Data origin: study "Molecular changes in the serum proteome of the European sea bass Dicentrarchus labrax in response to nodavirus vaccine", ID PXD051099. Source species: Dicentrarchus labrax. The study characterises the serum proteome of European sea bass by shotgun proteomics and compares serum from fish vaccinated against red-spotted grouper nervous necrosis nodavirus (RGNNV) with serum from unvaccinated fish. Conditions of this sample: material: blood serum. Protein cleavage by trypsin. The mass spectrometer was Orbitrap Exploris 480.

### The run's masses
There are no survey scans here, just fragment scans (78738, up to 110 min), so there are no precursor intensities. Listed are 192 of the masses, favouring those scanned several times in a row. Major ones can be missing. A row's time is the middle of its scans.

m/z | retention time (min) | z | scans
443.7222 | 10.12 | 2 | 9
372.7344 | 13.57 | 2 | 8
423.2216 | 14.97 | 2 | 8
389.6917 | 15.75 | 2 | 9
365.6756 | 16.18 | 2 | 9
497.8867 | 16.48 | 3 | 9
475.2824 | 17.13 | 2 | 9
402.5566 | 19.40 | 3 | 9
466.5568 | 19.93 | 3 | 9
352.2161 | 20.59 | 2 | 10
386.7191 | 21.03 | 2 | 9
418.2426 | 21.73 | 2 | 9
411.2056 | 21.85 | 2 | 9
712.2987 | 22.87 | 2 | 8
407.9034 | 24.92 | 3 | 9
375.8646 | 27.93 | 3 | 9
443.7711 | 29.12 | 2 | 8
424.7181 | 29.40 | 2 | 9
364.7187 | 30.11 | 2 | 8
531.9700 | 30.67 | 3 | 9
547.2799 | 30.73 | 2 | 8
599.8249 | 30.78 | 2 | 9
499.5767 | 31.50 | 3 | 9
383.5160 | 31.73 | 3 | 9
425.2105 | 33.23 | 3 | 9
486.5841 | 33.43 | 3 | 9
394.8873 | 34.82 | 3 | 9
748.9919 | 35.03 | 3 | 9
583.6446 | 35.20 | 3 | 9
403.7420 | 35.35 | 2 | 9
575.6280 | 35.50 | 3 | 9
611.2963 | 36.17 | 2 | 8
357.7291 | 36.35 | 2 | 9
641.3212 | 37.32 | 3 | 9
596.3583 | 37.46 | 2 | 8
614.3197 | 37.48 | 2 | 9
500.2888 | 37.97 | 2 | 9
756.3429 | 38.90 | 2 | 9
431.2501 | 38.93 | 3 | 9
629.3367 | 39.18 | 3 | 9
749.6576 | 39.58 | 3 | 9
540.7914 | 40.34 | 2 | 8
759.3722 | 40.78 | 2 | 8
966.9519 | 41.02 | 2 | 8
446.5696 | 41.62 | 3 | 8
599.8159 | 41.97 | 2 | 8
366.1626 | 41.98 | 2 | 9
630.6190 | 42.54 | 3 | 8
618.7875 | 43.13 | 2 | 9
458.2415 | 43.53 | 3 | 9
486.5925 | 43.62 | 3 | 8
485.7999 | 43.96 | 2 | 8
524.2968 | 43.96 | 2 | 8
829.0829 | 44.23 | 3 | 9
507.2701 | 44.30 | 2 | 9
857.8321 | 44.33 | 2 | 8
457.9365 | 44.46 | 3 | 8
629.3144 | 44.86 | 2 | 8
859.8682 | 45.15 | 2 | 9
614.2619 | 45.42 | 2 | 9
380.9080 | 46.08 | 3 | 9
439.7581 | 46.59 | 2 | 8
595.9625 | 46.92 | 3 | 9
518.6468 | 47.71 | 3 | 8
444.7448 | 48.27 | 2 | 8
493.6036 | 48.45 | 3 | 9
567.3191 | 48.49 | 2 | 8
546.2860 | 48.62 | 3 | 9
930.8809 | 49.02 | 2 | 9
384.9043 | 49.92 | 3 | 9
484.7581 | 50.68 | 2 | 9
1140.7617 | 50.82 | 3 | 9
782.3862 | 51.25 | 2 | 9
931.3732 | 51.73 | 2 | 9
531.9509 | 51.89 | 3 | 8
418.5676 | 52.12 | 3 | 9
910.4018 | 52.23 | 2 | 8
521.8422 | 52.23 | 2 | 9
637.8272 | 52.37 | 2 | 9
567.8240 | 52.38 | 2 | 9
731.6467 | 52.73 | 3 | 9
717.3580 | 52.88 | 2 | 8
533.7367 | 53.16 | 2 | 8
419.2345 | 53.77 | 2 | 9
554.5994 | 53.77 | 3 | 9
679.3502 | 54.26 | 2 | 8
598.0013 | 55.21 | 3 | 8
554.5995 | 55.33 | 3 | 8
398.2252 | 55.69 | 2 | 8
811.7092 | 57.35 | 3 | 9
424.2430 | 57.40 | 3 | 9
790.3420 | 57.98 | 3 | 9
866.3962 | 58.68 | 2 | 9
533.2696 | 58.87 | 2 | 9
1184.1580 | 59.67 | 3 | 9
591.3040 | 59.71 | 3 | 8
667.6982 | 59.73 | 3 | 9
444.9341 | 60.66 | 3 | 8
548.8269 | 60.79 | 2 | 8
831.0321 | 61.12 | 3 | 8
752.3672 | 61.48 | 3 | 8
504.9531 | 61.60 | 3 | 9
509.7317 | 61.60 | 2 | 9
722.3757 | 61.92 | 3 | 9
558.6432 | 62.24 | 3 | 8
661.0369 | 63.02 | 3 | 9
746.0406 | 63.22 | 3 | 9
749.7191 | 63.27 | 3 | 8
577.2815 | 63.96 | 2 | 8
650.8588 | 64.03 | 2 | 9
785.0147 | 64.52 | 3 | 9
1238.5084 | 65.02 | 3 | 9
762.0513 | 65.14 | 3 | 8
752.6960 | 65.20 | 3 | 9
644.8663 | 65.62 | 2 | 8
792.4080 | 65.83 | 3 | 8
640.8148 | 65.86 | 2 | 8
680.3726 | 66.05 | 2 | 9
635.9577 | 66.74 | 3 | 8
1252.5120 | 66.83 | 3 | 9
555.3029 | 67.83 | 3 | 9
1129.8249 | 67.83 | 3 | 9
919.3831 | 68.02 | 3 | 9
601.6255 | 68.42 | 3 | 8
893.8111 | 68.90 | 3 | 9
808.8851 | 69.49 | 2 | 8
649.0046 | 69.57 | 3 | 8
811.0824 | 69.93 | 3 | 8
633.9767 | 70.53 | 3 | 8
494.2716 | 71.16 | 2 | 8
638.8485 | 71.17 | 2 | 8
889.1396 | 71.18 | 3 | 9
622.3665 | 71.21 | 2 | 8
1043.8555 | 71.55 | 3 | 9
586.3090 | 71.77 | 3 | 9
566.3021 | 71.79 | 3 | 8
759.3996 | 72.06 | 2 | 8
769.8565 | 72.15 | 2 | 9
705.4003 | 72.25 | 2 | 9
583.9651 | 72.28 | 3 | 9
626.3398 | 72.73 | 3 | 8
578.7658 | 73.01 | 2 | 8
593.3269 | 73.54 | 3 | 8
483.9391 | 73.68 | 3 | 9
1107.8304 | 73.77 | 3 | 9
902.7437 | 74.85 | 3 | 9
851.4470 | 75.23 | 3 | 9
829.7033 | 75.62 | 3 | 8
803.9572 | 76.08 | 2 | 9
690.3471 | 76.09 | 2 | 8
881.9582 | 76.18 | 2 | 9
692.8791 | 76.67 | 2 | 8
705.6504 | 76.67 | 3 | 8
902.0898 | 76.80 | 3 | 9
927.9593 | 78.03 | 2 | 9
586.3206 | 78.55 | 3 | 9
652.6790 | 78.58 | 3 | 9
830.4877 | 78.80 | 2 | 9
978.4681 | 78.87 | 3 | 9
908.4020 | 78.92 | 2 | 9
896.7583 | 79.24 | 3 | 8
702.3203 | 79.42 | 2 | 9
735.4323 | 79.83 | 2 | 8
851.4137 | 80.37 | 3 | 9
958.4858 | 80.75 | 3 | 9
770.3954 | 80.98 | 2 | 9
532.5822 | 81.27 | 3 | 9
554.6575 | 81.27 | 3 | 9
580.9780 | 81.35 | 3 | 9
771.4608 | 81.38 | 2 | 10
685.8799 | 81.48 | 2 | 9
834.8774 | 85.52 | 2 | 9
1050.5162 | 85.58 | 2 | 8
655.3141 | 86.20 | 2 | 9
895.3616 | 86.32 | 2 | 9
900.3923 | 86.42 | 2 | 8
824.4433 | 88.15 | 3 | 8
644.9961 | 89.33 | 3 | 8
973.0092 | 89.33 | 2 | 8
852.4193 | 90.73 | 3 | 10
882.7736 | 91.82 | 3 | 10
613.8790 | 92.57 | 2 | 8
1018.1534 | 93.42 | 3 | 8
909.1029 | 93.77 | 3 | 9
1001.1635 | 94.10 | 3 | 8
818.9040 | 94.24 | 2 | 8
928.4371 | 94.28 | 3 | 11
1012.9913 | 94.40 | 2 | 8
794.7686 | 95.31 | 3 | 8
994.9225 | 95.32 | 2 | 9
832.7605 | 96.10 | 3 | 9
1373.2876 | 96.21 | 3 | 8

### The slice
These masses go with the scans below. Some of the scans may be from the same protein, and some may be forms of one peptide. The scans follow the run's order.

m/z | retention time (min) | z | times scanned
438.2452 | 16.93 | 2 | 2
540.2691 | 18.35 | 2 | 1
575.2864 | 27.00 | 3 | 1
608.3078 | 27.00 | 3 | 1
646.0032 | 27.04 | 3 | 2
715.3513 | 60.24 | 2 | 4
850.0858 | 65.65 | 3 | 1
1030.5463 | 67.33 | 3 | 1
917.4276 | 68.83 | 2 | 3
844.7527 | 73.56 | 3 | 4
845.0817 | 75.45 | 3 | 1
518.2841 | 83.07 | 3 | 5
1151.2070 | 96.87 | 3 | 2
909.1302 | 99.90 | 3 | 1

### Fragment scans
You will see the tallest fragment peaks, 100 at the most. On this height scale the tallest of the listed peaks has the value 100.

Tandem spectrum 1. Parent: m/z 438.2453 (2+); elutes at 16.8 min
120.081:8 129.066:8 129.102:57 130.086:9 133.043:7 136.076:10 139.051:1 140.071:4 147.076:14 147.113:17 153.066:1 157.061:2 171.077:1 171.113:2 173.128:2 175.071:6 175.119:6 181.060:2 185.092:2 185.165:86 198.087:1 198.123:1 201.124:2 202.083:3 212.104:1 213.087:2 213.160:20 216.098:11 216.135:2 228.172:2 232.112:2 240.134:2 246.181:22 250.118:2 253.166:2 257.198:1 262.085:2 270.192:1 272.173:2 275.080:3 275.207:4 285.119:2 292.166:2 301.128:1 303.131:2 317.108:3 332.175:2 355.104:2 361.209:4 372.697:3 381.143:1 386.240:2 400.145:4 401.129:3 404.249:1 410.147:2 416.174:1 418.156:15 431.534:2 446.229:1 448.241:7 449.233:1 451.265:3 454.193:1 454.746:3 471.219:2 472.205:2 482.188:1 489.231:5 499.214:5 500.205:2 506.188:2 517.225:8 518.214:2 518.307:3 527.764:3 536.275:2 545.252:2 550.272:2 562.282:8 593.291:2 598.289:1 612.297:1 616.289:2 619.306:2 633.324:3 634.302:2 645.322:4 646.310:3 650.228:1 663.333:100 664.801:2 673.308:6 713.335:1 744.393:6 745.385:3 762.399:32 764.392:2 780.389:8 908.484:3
Suggested sequence: IVTNSDVK
Confidence: confident, 99%
Fragment assignments:
y(1) +K: 147.113
y(2) +V: 246.181
y(3) +D: 361.209
y(4) +S: 448.241
y(5) +N: 562.282
y(6) +T: 663.333
y(7) +V: 762.399
b(2) +IV: 213.160
y(1)-18: 129.102
y(1)-17: 130.086
y(2)-18: 228.172
y(5)-17: 545.252
y(6)-18: 645.322
y(6)-17: 646.310
y(7)-18: 744.393
y(7)-18^2: 372.697
b(6)-18: 612.297
a(2): 185.165
int. VT-28: 173.128
int. TN-18: 198.087
int. VT: 201.124
int. NS: 202.083
int. TN: 216.098
int. TNS-18: 285.119
int. TNS: 303.131
int. NSD: 317.108
int. NSDV: 416.174
int. TNSD: 418.156

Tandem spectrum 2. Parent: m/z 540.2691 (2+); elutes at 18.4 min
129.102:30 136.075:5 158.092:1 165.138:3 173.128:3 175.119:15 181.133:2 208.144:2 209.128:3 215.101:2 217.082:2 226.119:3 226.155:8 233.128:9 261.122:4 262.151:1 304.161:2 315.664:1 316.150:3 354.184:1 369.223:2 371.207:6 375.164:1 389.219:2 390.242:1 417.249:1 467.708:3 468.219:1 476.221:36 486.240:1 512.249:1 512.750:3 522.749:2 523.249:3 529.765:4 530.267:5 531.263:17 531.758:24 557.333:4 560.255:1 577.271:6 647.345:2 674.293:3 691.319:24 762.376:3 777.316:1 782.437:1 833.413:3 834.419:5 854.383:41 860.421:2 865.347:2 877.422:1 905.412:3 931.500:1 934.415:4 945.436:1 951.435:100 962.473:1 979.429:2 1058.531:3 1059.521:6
Suggested sequence: KPYNC(+57.02)LER
Confidence: confident, 99%
Fragment assignments:
y(1) +R: 175.119
y(2) +E: 304.161
y(3) +L: 417.249
y(4) +C(+57.02): 577.271
y(5) +N: 691.319
y(6) +Y: 854.383
y(7) +P: 951.435
y(7)^2: 476.221
b(2) +KP: 226.155
b(3) +Y: 389.219
b(7): 905.412
y(1)-17: 158.092
y(4)-17: 560.255
y(5)-17: 674.293
y(7)-17: 934.415
y(7)-17^2: 467.708
b(2)-18: 208.144
b(2)-17: 209.128
b(3)-18: 371.207
b(4)-17: 486.240
a(7): 877.422
precursor-18^2: 531.263
precursor-17^2: 531.758
int. PY-28: 233.128
int. PY: 261.122
int. PYN: 375.164
immonium Y: 136.075

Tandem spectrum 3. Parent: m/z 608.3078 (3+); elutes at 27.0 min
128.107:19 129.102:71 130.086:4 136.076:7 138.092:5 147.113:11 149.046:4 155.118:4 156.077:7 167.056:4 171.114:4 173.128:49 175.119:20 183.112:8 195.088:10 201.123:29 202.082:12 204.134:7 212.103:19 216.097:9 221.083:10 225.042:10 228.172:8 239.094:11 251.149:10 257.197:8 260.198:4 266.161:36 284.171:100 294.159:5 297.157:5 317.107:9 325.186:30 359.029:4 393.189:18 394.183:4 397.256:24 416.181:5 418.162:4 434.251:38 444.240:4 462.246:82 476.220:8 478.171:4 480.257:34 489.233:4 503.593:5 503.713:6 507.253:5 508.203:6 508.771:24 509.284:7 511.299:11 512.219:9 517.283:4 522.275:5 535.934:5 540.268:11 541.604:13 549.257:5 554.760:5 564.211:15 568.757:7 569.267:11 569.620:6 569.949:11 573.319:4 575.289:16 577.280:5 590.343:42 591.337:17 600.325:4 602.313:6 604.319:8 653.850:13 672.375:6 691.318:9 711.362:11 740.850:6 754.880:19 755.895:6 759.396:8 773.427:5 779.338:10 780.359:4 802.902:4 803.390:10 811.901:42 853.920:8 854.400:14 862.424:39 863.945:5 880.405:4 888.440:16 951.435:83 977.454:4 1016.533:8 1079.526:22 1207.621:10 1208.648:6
Relative to scan 2, this peptide measures about 743.38 Da heavier. Recurring here: scan 2's y(1), y(4), y(5), y(7) and y(7)^2.
Suggested sequence: VTNSDVKKPYNC(+57.02)LER
Confidence: confident, 99%
Fragment assignments:
y(1) +R: 175.119
y(4) +C(+57.02)LE: 577.280
y(5) +N: 691.318
y(7) +PY: 951.435
y(7)^2: 476.220
y(8) +K: 1079.526
y(8)^2: 540.268
y(9) +K: 1207.621
y(9)^2: 604.319
y(10)^2 +V: 653.850
y(11)^2 +D: 711.362
y(12)^2 +S: 754.880
y(13)^2 +N: 811.901
y(13)^3: 541.604
y(14)^2 +T: 862.424
y(14)^3: 575.289
b(2) +VT: 201.123
y(13)-18^2: 802.902
y(13)-17^2: 803.390
b(2)-18: 183.112
b(3)-18: 297.157
a(2): 173.128
int. NSD: 317.107
immonium Y: 136.076

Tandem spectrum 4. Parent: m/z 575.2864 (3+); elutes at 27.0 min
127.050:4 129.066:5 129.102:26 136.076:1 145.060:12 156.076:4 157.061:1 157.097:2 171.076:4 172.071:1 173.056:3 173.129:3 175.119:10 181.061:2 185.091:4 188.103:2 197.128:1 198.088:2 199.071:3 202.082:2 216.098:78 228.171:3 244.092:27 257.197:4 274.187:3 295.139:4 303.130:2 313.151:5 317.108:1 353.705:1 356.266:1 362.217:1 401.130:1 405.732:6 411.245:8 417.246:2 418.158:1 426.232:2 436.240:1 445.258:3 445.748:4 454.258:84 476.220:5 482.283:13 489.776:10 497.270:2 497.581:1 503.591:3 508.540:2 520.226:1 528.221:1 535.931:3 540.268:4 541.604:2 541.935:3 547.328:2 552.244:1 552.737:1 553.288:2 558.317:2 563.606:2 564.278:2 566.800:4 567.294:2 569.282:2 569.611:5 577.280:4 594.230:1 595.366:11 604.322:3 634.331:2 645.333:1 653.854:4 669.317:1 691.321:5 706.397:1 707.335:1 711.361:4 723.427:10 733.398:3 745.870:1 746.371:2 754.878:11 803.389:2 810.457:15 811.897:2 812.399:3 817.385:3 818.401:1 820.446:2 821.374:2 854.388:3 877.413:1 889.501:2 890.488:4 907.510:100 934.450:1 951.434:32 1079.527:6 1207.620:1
Relative to scan 3, this peptide measures about 99.06 Da lighter. Shared peaks include scan 3's y(8)^2, y(9), y(9)^2, y(10)^2, y(11)^2, y(12)^2, y(13)^2 and y(13)^3.
Suggested sequence: TNSDVKKPYNC(+57.02)LER
Confidence: confident, 99%
Fragment assignments:
y(1) +R: 175.119
y(3) +LE: 417.246
y(4) +C(+57.02): 577.280
y(5) +N: 691.321
y(6) +Y: 854.388
y(7) +P: 951.434
y(7)^2: 476.220
y(8) +K: 1079.527
y(8)^2: 540.268
y(9) +K: 1207.620
y(9)^2: 604.322
y(10)^2 +V: 653.854
y(11)^2 +D: 711.361
y(12)^2 +S: 754.878
y(12)^3: 503.591
y(13)^2 +N: 811.897
y(13)^3: 541.604
b(2) +TN: 216.098
b(3) +S: 303.130
b(4) +D: 418.158
b(6) +VK: 645.333
y(12)-18^2: 745.870
y(12)-17^2: 746.371
y(13)-17^2: 803.389
b(2)-18: 198.088
b(2)-17: 199.071
b(4)-17: 401.130
a(2): 188.103
precursor-18^3: 569.282
precursor-17^3: 569.611
int. NSD: 317.108
int. VKK: 356.266
immonium Y: 136.076
y(13)^3 13C: 541.935
y(13)^2 13C: 812.399

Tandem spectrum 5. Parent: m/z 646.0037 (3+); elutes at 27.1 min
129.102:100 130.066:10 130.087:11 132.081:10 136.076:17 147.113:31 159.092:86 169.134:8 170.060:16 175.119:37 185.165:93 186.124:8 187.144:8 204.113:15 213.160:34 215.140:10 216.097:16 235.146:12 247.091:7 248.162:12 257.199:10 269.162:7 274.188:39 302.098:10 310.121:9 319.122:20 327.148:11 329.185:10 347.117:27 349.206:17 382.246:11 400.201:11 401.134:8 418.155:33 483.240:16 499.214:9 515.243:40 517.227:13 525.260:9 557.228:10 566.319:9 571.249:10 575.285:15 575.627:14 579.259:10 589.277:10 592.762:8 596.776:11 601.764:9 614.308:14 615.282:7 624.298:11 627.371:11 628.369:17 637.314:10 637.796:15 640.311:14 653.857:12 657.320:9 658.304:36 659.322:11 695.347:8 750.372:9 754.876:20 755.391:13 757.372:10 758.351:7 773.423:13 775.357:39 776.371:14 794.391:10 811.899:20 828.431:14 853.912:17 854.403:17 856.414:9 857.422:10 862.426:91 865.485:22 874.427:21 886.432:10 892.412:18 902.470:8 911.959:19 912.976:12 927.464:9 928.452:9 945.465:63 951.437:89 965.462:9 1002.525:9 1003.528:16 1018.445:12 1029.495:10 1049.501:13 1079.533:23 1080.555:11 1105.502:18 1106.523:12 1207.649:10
Relative to scan 3, the neutral mass is about 113.09 Da heavier. Shared peaks include that scan's y(1), y(7), y(8), y(10)^2, y(12)^2, y(13)^2, y(14)^2 and y(14)^3.
Suggested sequence: IVTNSDVKKPYNC(+57.02)LER
Confidence: confident, 99%
Fragment assignments:
y(1) +R: 175.119
y(7): 951.437
y(8) +K: 1079.533
y(10)^2 +VK: 653.857
y(12)^2 +SD: 754.876
y(13)^2 +N: 811.899
y(14)^2 +T: 862.426
y(14)^3: 575.285
y(15)^2 +V: 911.959
b(2) +IV: 213.160
y(14)-17^2: 853.912
a(2): 185.165
int. TNSD: 418.155
immonium Y: 136.076

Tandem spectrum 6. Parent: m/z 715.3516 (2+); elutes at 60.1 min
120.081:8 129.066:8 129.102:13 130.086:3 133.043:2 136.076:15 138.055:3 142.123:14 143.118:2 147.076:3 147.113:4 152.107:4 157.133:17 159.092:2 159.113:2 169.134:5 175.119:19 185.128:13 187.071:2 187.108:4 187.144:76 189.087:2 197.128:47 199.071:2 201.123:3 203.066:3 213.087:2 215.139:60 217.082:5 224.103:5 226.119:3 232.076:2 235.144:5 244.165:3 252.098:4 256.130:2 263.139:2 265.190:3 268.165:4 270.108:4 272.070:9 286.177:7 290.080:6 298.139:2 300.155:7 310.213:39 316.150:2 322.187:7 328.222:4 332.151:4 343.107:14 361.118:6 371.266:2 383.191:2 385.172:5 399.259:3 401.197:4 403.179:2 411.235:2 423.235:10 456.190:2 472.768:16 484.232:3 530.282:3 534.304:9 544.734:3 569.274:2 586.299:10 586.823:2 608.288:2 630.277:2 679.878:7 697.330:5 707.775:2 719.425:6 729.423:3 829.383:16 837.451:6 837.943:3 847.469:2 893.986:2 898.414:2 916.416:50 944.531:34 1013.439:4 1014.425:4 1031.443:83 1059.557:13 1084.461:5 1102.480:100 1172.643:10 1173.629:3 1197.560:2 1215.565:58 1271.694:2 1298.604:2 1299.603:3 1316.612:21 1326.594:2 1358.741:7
Suggested sequence: ITLADSDQYTFR
Confidence: confident, 99%
Fragment assignments:
y(1) +R: 175.119
y(2) +F: 322.187
y(3) +T: 423.235
y(4) +Y: 586.299
y(6) +DQ: 829.383
y(7) +S: 916.416
y(8) +D: 1031.443
y(9) +A: 1102.480
y(10) +L: 1215.565
y(10)^2: 608.288
y(11) +T: 1316.612
b(2) +IT: 215.139
b(3) +L: 328.222
b(4) +A: 399.259
y(4)-17: 569.274
y(5)-17: 697.330
y(7)-18: 898.414
y(8)-18: 1013.439
y(8)-17: 1014.425
y(9)-18: 1084.461
y(10)-18: 1197.560
y(11)-18: 1298.604
b(2)-18: 197.128
b(3)-18: 310.213
a(2): 187.144
a(4): 371.266
int. LA-28: 157.133
int. LA: 185.128
int. AD: 187.071
int. DS: 203.066
int. TLA-18: 268.165
int. TLA: 286.177
int. LAD: 300.155
immonium F: 120.081
immonium Y: 136.076
y(11)-18 13C: 1299.603

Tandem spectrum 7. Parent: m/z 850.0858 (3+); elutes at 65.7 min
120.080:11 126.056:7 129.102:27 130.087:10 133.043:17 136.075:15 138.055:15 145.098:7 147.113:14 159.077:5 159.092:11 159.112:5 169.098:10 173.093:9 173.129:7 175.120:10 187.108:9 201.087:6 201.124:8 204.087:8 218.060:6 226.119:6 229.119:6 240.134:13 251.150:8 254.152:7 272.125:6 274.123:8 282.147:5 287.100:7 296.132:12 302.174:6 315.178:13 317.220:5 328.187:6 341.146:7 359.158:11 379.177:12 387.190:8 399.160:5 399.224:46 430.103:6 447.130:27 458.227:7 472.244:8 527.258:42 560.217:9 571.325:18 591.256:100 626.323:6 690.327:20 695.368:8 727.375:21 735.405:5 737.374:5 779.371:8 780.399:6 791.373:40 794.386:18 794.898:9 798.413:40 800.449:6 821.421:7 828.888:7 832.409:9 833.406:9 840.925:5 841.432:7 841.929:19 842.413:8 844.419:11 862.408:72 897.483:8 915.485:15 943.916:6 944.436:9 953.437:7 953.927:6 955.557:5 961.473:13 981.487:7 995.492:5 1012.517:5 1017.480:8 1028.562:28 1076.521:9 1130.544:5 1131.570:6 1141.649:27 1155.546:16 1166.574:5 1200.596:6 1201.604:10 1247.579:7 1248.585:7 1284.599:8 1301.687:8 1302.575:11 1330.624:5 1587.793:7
Suggested sequence: VSAEALKTDILC(+57.02)GNDVATVPDM(+15.99)GR
Confidence: confident, 99%
Fragment assignments:
y(1) +R: 175.120
y(3) +M(+15.99)G: 379.177
y(5) +PD: 591.256
y(5)^2: 296.132
y(6) +V: 690.327
y(7) +T: 791.373
y(8) +A: 862.408
y(9) +V: 961.473
y(10) +D: 1076.521
y(12) +GN: 1247.579
b(2) +VS: 187.108
b(4) +AE: 387.190
b(5) +A: 458.227
b(8) +LKT: 800.449
b(9) +D: 915.485
b(10) +I: 1028.562
b(11) +L: 1141.649
b(11)^2: 571.325
b(12) +C(+57.02): 1301.687
b(15) +GND: 1587.793
b(15)^2: 794.386
y(3)-64: 315.178
y(5)-64: 527.258
y(6)-64: 626.323
y(7)-64: 727.375
y(8)-64: 798.413
y(9)-17: 944.436
y(9)-18^2: 472.244
b(2)-18: 169.098
b(3)-18: 240.134
b(9)-18: 897.483
a(2): 159.112
precursor-17^3: 844.419
int. AT-28: 145.098
int. SA: 159.077
int. AT: 173.093
int. TV-28: 173.129
int. AE: 201.087
int. TV: 201.124
int. C(+57.02)G: 218.060
int. DI: 229.119
int. AEA: 272.125
int. LC(+57.02): 274.123
int. GND: 287.100
int. SAEA: 359.158
int. C(+57.02)GND: 447.130
immonium C(cam): 133.043
y(12) 13C: 1248.585

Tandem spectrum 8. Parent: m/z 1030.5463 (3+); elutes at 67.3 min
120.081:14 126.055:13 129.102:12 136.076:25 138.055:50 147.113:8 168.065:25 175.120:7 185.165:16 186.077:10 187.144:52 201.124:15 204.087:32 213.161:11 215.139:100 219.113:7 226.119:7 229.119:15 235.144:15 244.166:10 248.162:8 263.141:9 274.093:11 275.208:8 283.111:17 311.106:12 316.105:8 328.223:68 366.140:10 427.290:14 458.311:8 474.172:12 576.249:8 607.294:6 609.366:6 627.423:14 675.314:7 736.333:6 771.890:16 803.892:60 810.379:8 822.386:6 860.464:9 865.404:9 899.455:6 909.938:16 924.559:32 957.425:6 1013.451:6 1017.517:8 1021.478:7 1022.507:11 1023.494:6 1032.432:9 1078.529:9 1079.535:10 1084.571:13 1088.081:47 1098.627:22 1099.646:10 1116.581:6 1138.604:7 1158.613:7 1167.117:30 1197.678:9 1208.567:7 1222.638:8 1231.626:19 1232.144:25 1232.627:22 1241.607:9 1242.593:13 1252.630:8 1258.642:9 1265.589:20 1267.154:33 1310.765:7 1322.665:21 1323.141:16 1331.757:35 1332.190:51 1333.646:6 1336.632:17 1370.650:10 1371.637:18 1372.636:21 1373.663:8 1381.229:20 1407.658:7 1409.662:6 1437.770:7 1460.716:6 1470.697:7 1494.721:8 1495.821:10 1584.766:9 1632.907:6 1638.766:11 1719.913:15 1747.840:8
Suggested sequence: TLLVEAEGTPQMVSHNALLC(+57.02)PAEGPVVKK picked at isotope +1
Confidence: confident, 99%
Fragment assignments:
y(1) +K: 147.113
y(2) +K: 275.208
y(6): 627.423
y(9) +PAE: 924.559
y(10) +C(+57.02): 1084.571
y(11) +L: 1197.678
y(12) +L: 1310.765
y(14) +NA: 1495.821
y(15) +H: 1632.907
y(16) +S: 1719.913
y(16)^2: 860.464
y(20)^2: 1088.081
y(21)^2 +T: 1138.604
y(22)^2 +G: 1167.117
y(24)^2 +AE: 1267.154
y(26)^2 +VE: 1381.229
y(27)^2 +L: 1437.770
b(2) +TL: 215.139
b(3) +L: 328.223
b(4) +V: 427.290
b(23)^2: 1231.626
y(1)-18: 129.102
y(22)-17^2: 1158.613
y(23)-18^2: 1222.638
y(24)-17^2: 1258.642
y(25)-18^2: 1322.665
y(25)-17^2: 1323.141
b(6)-18: 609.366
b(12)-18: 1252.630
a(2): 187.144

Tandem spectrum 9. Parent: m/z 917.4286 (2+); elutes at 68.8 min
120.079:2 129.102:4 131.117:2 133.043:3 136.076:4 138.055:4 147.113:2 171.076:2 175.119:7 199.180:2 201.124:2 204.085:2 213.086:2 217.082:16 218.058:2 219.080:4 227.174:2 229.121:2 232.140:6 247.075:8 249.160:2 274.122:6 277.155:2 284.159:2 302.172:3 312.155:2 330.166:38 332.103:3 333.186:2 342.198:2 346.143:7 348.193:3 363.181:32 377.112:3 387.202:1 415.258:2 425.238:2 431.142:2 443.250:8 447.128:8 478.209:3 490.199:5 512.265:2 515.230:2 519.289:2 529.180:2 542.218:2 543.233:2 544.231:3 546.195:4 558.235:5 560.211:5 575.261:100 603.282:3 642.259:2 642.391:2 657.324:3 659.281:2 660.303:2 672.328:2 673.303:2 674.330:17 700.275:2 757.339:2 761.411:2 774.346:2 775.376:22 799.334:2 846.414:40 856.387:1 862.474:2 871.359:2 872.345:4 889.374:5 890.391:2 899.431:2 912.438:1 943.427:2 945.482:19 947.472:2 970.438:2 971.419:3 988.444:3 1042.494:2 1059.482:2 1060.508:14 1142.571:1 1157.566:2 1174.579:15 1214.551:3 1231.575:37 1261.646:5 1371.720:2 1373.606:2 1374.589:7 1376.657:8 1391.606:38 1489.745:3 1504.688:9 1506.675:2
Suggested sequence: TDILC(+57.02)GNDVATVPDMGR
Confidence: confident, 99%
Fragment assignments:
y(1) +R: 175.119
y(2) +G: 232.140
y(3) +M: 363.181
y(4) +D: 478.209
y(5) +P: 575.261
y(6) +V: 674.330
y(7) +T: 775.376
y(8) +A: 846.414
y(9) +V: 945.482
y(10) +D: 1060.508
y(12) +GN: 1231.575
y(13) +C(+57.02): 1391.606
y(14) +L: 1504.688
b(2) +TD: 217.082
b(3) +I: 330.166
b(4) +L: 443.250
b(5) +C(+57.02): 603.282
b(6) +G: 660.303
b(7) +N: 774.346
b(8) +D: 889.374
b(9) +V: 988.444
b(10) +A: 1059.482
y(5)-17: 558.235
y(10)-18: 1042.494
y(12)-17: 1214.551
y(13)-18: 1373.606
y(13)-17: 1374.589
b(3)-18: 312.155
b(4)-18: 425.238
b(8)-18: 871.359
b(8)-17: 872.345
b(9)-18: 970.438
b(9)-17: 971.419
a(3): 302.172
a(4): 415.258
int. IL-28: 199.180
int. TV: 201.124
int. PD: 213.086
int. C(+57.02)G: 218.058
int. DM-28: 219.080
int. IL: 227.174
int. DI: 229.121
int. DM: 247.075
int. LC(+57.02): 274.122
int. C(+57.02)GN: 332.103
int. C(+57.02)GND: 447.128
immonium C(cam): 133.043

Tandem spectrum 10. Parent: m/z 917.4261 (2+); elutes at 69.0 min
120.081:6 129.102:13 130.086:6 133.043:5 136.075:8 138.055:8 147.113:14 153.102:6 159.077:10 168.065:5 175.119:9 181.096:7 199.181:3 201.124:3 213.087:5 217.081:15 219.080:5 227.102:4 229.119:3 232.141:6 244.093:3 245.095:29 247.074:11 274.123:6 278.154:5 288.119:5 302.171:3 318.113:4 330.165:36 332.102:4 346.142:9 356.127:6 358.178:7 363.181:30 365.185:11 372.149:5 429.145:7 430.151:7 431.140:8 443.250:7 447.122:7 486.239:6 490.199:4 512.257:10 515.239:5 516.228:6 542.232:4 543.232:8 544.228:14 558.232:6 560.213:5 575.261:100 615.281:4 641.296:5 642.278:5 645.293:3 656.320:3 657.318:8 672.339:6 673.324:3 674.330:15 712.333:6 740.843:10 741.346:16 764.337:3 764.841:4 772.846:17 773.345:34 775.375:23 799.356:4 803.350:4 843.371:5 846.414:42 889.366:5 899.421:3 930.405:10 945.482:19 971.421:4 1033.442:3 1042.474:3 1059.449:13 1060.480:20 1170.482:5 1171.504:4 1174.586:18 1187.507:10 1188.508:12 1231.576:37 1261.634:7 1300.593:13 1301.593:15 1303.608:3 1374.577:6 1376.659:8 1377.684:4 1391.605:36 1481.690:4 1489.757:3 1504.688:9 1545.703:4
The same precursor as scan 9 and at about the same time. Recurring here: scan 9's y(5), y(6), y(7), y(8), y(9), y(12), y(13) and y(14).
Suggested sequence: TDILC(+57.02)GNDVATVPDMGR
Confidence: confident, 99%
Fragment assignments:
y(1) +R: 175.119
y(2) +G: 232.141
y(3) +M: 363.181
y(5) +PD: 575.261
y(6) +V: 674.330
y(7) +T: 775.375
y(8) +A: 846.414
y(9) +V: 945.482
y(12) +GND: 1231.576
y(13) +C(+57.02): 1391.605
y(14) +L: 1504.688
b(2) +TD: 217.081
b(3) +I: 330.165
b(4) +L: 443.250
b(8): 889.366
y(5)-17: 558.232
y(6)-18: 656.320
y(13)-17: 1374.577
b(9)-17: 971.421
a(3): 302.171
int. TV: 201.124
int. PD: 213.087
int. DM-28: 219.080
int. DI: 229.119
int. DM: 247.074
int. LC(+57.02): 274.123
int. C(+57.02)GN: 332.102
immonium C(cam): 133.043
Another precursor seems to contribute: TGEPM(+15.99)LQESMAEFSMK [z=2] - y(1) 147.113, b(2) 159.077, y(2) 278.154, b(3) 288.119, y(3) 365.185, y(4) 512.257, y(5) 641.296, b(6) 645.293, y(6) 712.333, b(7) 773.345, y(7) 843.371, y(8) 930.405, y(9) 1059.449, y(10) 1187.507, y(11) 1300.593

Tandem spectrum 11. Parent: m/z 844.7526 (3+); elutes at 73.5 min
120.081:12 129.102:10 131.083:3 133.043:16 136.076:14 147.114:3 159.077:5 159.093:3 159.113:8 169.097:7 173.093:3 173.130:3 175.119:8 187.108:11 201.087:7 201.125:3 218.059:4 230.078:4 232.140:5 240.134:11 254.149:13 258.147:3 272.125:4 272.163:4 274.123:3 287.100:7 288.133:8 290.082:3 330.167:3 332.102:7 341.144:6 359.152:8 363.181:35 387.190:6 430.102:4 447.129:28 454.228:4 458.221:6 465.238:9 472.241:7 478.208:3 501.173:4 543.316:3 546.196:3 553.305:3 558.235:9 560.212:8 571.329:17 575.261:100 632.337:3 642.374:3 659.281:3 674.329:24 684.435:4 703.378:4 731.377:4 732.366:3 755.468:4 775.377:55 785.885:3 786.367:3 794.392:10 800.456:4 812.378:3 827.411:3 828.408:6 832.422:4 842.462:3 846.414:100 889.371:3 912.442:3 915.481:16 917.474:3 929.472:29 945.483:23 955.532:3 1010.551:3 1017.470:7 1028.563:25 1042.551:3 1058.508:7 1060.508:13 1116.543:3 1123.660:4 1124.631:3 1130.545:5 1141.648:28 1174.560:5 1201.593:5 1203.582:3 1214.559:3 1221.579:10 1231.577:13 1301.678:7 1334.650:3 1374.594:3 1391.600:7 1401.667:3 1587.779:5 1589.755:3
Compared with scan 7, the neutral mass is about 16.00 Da lighter. The peaks in common include scan 7's b(9), b(10), b(11), b(11)^2, b(12), b(15), b(15)^2 and y(1). Moved by the same mass, divided by the ion's charge: scan 7's y(3) to 363.181, y(5) to 575.261, y(5)^2 to 288.133, y(6) to 674.329, y(7) to 775.377.
Suggested sequence: VSAEALKTDILC(+57.02)GNDVATVPDMGR
Confidence: confident, 99%
Fragment assignments:
y(1) +R: 175.119
y(2) +G: 232.140
y(3) +M: 363.181
y(4) +D: 478.208
y(5) +P: 575.261
y(5)^2: 288.133
y(6) +V: 674.329
y(7) +T: 775.377
y(8) +A: 846.414
y(9) +V: 945.483
y(10) +D: 1060.508
y(11) +N: 1174.560
y(12) +G: 1231.577
y(13) +C(+57.02): 1391.600
b(2) +VS: 187.108
b(3) +A: 258.147
b(4) +E: 387.190
b(5) +A: 458.221
b(8) +LKT: 800.456
b(9) +D: 915.481
b(10) +I: 1028.563
b(11) +L: 1141.648
b(11)^2: 571.329
b(12) +C(+57.02): 1301.678
b(15) +GND: 1587.779
b(15)^2: 794.392
y(5)-17: 558.235
y(8)-18: 828.408
y(12)-17: 1214.559
y(13)-17: 1374.594
b(2)-18: 169.097
b(3)-18: 240.134
b(6)-18: 553.305
b(10)-18: 1010.551
b(11)-17: 1124.631
b(15)-17^2: 785.885
a(2): 159.113
int. SA-28: 131.083
int. SA: 159.077
int. AT: 173.093
int. TV-28: 173.130
int. AE: 201.087
int. TV: 201.125
int. C(+57.02)G: 218.059
int. ND: 230.078
int. VAT-18: 254.149
int. AEA: 272.125
int. VAT: 272.163
int. LC(+57.02): 274.123
int. GND: 287.100
int. TDI: 330.167
int. C(+57.02)GN: 332.102
int. C(+57.02)GND: 447.129
immonium C(cam): 133.043

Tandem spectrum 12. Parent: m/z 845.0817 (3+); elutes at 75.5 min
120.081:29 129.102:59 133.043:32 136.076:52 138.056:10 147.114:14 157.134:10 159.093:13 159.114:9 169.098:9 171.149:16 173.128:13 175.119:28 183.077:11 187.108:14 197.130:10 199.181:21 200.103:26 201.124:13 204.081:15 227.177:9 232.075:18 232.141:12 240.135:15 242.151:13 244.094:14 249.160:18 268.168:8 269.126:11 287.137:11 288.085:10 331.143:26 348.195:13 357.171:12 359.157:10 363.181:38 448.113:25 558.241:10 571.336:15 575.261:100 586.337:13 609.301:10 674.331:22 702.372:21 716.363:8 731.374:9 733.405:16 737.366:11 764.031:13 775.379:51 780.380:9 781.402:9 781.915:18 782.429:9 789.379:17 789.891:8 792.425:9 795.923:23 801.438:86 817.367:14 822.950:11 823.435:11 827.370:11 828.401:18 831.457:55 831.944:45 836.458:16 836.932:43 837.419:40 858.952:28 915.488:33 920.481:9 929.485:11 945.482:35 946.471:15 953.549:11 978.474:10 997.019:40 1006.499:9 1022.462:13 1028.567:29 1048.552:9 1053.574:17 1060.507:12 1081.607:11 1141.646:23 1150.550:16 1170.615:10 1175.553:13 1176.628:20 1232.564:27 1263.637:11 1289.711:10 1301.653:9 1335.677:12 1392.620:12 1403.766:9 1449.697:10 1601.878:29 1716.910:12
Against scan 11, this peptide measures about 0.99 Da heavier. Recurring here: that scan's y(1), y(2), y(3), y(5), y(6), y(7), y(9) and y(10). Moved by the same mass: scan 11's y(11) to 1175.553, y(12) to 1232.564.
Suggested sequence: VSAEALKTDILC(+57.02)GN(+0.98)DVATVPDMGR
Confidence: confident, 98%
Fragment assignments:
y(1) +R: 175.119
y(2) +G: 232.141
y(3) +M: 363.181
y(5) +PD: 575.261
y(6) +V: 674.331
y(7) +T: 775.379
y(9) +VA: 945.482
y(10) +D: 1060.507
y(11) +N(+0.98): 1175.553
y(12) +G: 1232.564
b(2) +VS: 187.108
b(9): 915.488
b(10) +I: 1028.567
b(11) +L: 1141.646
b(11)^2: 571.336
b(14)^2 +C(+57.02)GN(+0.98): 737.366
y(5)-17: 558.241
y(8)-18: 828.401
b(2)-18: 169.098
b(3)-18: 240.135
a(2): 159.114
int. GN(+0.98)D: 288.085
int. LC(+57.02)G: 331.143
int. SAEA: 359.157
int. C(+57.02)GN(+0.98)D: 448.113
immonium C(cam): 133.043

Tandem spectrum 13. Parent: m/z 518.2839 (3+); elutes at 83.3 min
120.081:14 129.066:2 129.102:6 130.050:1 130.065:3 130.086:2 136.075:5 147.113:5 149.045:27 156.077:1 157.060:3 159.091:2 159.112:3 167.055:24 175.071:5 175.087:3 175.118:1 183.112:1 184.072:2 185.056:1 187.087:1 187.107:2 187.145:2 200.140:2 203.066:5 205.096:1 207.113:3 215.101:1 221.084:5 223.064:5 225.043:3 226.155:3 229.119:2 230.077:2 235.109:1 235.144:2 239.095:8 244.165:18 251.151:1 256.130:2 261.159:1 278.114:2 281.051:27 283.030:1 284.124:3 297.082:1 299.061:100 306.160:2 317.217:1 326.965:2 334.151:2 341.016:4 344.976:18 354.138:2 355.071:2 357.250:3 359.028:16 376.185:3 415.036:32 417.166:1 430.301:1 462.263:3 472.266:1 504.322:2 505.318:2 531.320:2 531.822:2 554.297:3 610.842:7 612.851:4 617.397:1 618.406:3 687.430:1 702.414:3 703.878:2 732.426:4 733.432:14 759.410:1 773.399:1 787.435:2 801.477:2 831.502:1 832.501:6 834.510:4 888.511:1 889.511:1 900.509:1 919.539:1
Suggested sequence: NDVYNIFKEIGIK
Confidence: fairly confident, 90%
Fragment assignments:
y(1) +K: 147.113
y(3) +GI: 317.217
y(3)^2: 159.112
y(4) +I: 430.301
y(6) +KE: 687.430
y(7) +F: 834.510
y(9)^2 +NI: 531.320
y(10)^2 +Y: 612.851
b(2) +ND: 230.077
b(12)^2: 703.878
y(1)-18: 129.102
y(1)-17: 130.086
immonium F: 120.081
immonium Y: 136.075
y(9)^2 13C: 531.822

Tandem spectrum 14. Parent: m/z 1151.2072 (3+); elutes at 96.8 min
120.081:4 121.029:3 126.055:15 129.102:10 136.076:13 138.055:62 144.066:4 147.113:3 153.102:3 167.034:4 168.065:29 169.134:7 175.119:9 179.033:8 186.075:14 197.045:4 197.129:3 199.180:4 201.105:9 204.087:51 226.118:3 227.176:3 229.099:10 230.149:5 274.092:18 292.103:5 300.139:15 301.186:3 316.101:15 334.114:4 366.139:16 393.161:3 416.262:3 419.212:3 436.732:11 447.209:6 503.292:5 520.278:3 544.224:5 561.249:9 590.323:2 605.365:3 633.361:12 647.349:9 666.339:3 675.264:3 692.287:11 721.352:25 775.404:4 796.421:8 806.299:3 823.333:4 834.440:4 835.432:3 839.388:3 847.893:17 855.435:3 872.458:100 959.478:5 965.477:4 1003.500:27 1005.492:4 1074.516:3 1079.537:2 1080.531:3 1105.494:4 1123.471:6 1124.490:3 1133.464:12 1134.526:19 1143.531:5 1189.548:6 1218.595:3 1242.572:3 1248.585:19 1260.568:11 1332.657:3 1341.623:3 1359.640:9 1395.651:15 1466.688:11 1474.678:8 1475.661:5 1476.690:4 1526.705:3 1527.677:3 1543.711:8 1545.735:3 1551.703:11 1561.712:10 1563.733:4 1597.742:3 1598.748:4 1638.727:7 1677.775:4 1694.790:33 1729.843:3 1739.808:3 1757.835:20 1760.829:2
Suggested sequence: KYDLIYYDDAVDSPVPMAFNMMPQGSSGALR
Confidence: confident, 99%
Fragment assignments:
y(1) +R: 175.119
y(4) +GAL: 416.262
y(5) +S: 503.292
y(6) +S: 590.323
y(7) +G: 647.349
y(8) +Q: 775.404
y(9) +P: 872.458
y(9)^2: 436.732
y(10) +M: 1003.500
y(11) +M: 1134.526
y(12) +N: 1248.585
y(13) +F: 1395.651
y(14) +A: 1466.688
y(15) +M: 1597.742
y(16) +P: 1694.790
y(16)^2: 847.893
b(4): 520.278
b(5) +I: 633.361
b(6) +Y: 796.421
b(7) +Y: 959.478
b(8) +D: 1074.516
b(9) +D: 1189.548
b(10) +A: 1260.568
b(11) +V: 1359.640
b(12) +D: 1474.678
b(13) +S: 1561.712
b(15) +PV: 1757.835
y(9)-17: 855.435
y(16)-17: 1677.775
y(16)-17^2: 839.388
b(10)-18: 1242.572
b(11)-18: 1341.623
b(13)-18: 1543.711
b(15)-18: 1739.808
a(5): 605.365
a(15): 1729.843
int. PV-28: 169.134
int. PV: 197.129
int. LI-28: 199.180
int. PM-28: 201.105
int. PQ: 226.118
int. LI: 227.176
int. PM: 229.099
int. PMA: 300.139
int. FNM: 393.161
int. PMAF: 447.209
int. PMAFN: 561.249
int. PMAFNM: 692.287
immonium F: 120.081
immonium Y: 136.076
y(15) 13C: 1598.748

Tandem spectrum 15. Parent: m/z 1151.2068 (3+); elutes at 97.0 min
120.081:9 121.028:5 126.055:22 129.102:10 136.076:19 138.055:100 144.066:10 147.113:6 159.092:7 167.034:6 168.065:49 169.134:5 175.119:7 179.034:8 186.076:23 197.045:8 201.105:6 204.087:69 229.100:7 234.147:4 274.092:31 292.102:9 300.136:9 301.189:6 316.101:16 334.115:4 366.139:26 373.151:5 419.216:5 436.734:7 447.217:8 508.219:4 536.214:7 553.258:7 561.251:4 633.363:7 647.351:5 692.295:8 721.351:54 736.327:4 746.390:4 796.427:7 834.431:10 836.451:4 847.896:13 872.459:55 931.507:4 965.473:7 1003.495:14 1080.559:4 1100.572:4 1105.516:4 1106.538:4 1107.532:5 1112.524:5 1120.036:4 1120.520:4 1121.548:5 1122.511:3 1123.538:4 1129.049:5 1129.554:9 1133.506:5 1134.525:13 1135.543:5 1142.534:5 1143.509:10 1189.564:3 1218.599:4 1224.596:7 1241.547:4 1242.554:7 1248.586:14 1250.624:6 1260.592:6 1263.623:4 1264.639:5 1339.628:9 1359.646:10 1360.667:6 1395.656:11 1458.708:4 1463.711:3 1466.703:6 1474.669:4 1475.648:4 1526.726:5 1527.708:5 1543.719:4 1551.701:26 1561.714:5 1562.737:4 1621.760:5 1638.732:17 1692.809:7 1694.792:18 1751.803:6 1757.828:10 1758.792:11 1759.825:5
The same precursor as scan 14 and at about the same time. Shared peaks include scan 14's y(9)^2, y(10), y(11), y(12), y(13), y(14), y(16) and y(16)^2.
Suggested sequence: KYDLIYYDDAVDSPVPMAFNMMPQGSSGALR
Confidence: confident, 99%
Fragment assignments:
y(1) +R: 175.119
y(7): 647.351
y(9) +PQ: 872.459
y(9)^2: 436.734
y(10) +M: 1003.495
y(11) +M: 1134.525
y(12) +N: 1248.586
y(13) +F: 1395.656
y(14) +A: 1466.703
y(16) +PM: 1694.792
y(16)^2: 847.896
b(5): 633.363
b(6) +Y: 796.427
b(9) +YDD: 1189.564
b(10) +A: 1260.592
b(11) +V: 1359.646
b(12) +D: 1474.669
b(13) +S: 1561.714
b(15) +PV: 1757.828
y(22)-17^2: 1123.538
b(10)-18: 1242.554
b(13)-18: 1543.719
int. PMA: 300.136
int. PMAFN: 561.251
int. PMAFNM: 692.295
immonium F: 120.081
immonium Y: 136.076

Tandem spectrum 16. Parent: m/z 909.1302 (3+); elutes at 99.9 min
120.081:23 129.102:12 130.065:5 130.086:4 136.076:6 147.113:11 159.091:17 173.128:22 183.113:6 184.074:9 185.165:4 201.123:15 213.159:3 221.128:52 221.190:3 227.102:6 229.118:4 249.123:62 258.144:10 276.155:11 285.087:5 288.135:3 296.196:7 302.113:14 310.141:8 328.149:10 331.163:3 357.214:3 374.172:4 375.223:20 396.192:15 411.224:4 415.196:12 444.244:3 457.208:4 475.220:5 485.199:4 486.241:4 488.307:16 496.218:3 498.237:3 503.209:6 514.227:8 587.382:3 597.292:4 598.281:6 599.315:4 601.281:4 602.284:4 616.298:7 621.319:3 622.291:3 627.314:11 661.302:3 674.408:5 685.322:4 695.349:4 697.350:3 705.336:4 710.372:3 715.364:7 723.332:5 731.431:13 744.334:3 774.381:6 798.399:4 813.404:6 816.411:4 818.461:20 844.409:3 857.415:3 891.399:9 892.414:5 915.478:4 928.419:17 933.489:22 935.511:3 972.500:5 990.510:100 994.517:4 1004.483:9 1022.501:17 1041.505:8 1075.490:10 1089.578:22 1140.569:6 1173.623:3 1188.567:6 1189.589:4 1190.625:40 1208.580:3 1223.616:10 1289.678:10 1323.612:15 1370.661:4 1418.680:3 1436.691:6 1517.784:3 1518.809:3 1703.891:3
Suggested sequence: TFFPETWIWDLVTVGDSGSVIVEK
Confidence: confident, 99%
Fragment assignments:
y(1) +K: 147.113
y(2) +E: 276.155
y(3) +V: 375.223
y(4) +I: 488.307
y(5) +V: 587.382
y(6) +S: 674.408
y(7) +G: 731.431
y(8) +S: 818.461
y(9) +D: 933.489
y(10) +G: 990.510
y(11) +V: 1089.578
y(12) +T: 1190.625
y(16): 1703.891
b(2) +TF: 249.123
b(3) +F: 396.192
b(5) +PE: 622.291
b(6) +T: 723.332
b(8) +WI: 1022.501
b(9) +W: 1208.580
b(10) +D: 1323.612
b(11) +L: 1436.691
y(1)-18: 129.102
y(1)-17: 130.086
y(2)-18: 258.144
y(3)-18: 357.214
y(9)-18: 915.478
y(10)-18: 972.500
b(7)-18: 891.399
b(8)-18: 1004.483
b(11)-18: 1418.680
a(2): 221.128
int. VT-28: 173.128
int. VT-18: 183.113
int. LV-28: 185.165
int. VT: 201.123
int. LV: 213.159
int. PE: 227.102
int. DL: 229.118
int. TW: 288.135
int. WD: 302.113
int. PET-18: 310.141
int. PET: 328.149
int. SGSV: 331.163
int. FPE: 374.172
int. IWD: 415.196
int. FPET: 475.220
int. PETW: 514.227
int. WIWD: 601.281
int. PETWI: 627.314
immonium F: 120.081
immonium W: 159.091

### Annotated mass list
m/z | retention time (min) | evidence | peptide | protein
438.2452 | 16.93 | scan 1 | IVTNSDVK | Alpha-2-macroglobulin (A0A8P4JXG0)
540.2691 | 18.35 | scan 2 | KPYNC(+57.02)LER | Alpha-2-macroglobulin (A0A8P4JXG0)
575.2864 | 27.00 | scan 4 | TNSDVKKPYNC(+57.02)LER | Alpha-2-macroglobulin (A0A8P4JXG0)
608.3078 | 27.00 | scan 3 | VTNSDVKKPYNC(+57.02)LER | Alpha-2-macroglobulin (A0A8P4JXG0)
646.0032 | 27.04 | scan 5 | IVTNSDVKKPYNC(+57.02)LER | Alpha-2-macroglobulin (A0A8P4JXG0)
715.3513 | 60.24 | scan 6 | ITLADSDQYTFR | Alpha-2-macroglobulin (A0A8P4JXG0)
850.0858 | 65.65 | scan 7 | VSAEALKTDILC(+57.02)GNDVATVPDM(+15.99)GR | Alpha-2-macroglobulin (A0A8P4JXG0)
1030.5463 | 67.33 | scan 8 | TLLVEAEGTPQMVSHNALLC(+57.02)PAEGPVVKK picked at isotope +1 | Alpha-2-macroglobulin (A0A8P4JXG0)
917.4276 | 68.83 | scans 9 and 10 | TDILC(+57.02)GNDVATVPDMGR | Alpha-2-macroglobulin (A0A8P4JXG0)
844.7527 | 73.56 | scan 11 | VSAEALKTDILC(+57.02)GNDVATVPDMGR | Alpha-2-macroglobulin (A0A8P4JXG0)
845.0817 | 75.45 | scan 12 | VSAEALKTDILC(+57.02)GN(+0.98)DVATVPDMGR | Alpha-2-macroglobulin (A0A8P4JXG0)
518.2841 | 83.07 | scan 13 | NDVYNIFKEIGIK | Alpha-2-macroglobulin (A0A8P4JXG0)
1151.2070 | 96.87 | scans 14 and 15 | KYDLIYYDDAVDSPVPMAFNMMPQGSSGALR | Alpha-2-macroglobulin (A0A8P4JXG0)
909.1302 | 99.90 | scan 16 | TFFPETWIWDLVTVGDSGSVIVEK | Alpha-2-macroglobulin (A0A8P4JXG0)

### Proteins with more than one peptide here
- Scans 1, 2, 3, 4, 5, 6, 7, 8, 9, 10, 11, 12, 13, 14, 15 and 16: 12 peptides of Alpha-2-macroglobulin (LOC127362918, A0A8P4JXG0). These scans cover residues 702-761, 773-796, 865-876, 911-934 and 941-969 of its 1496 residues.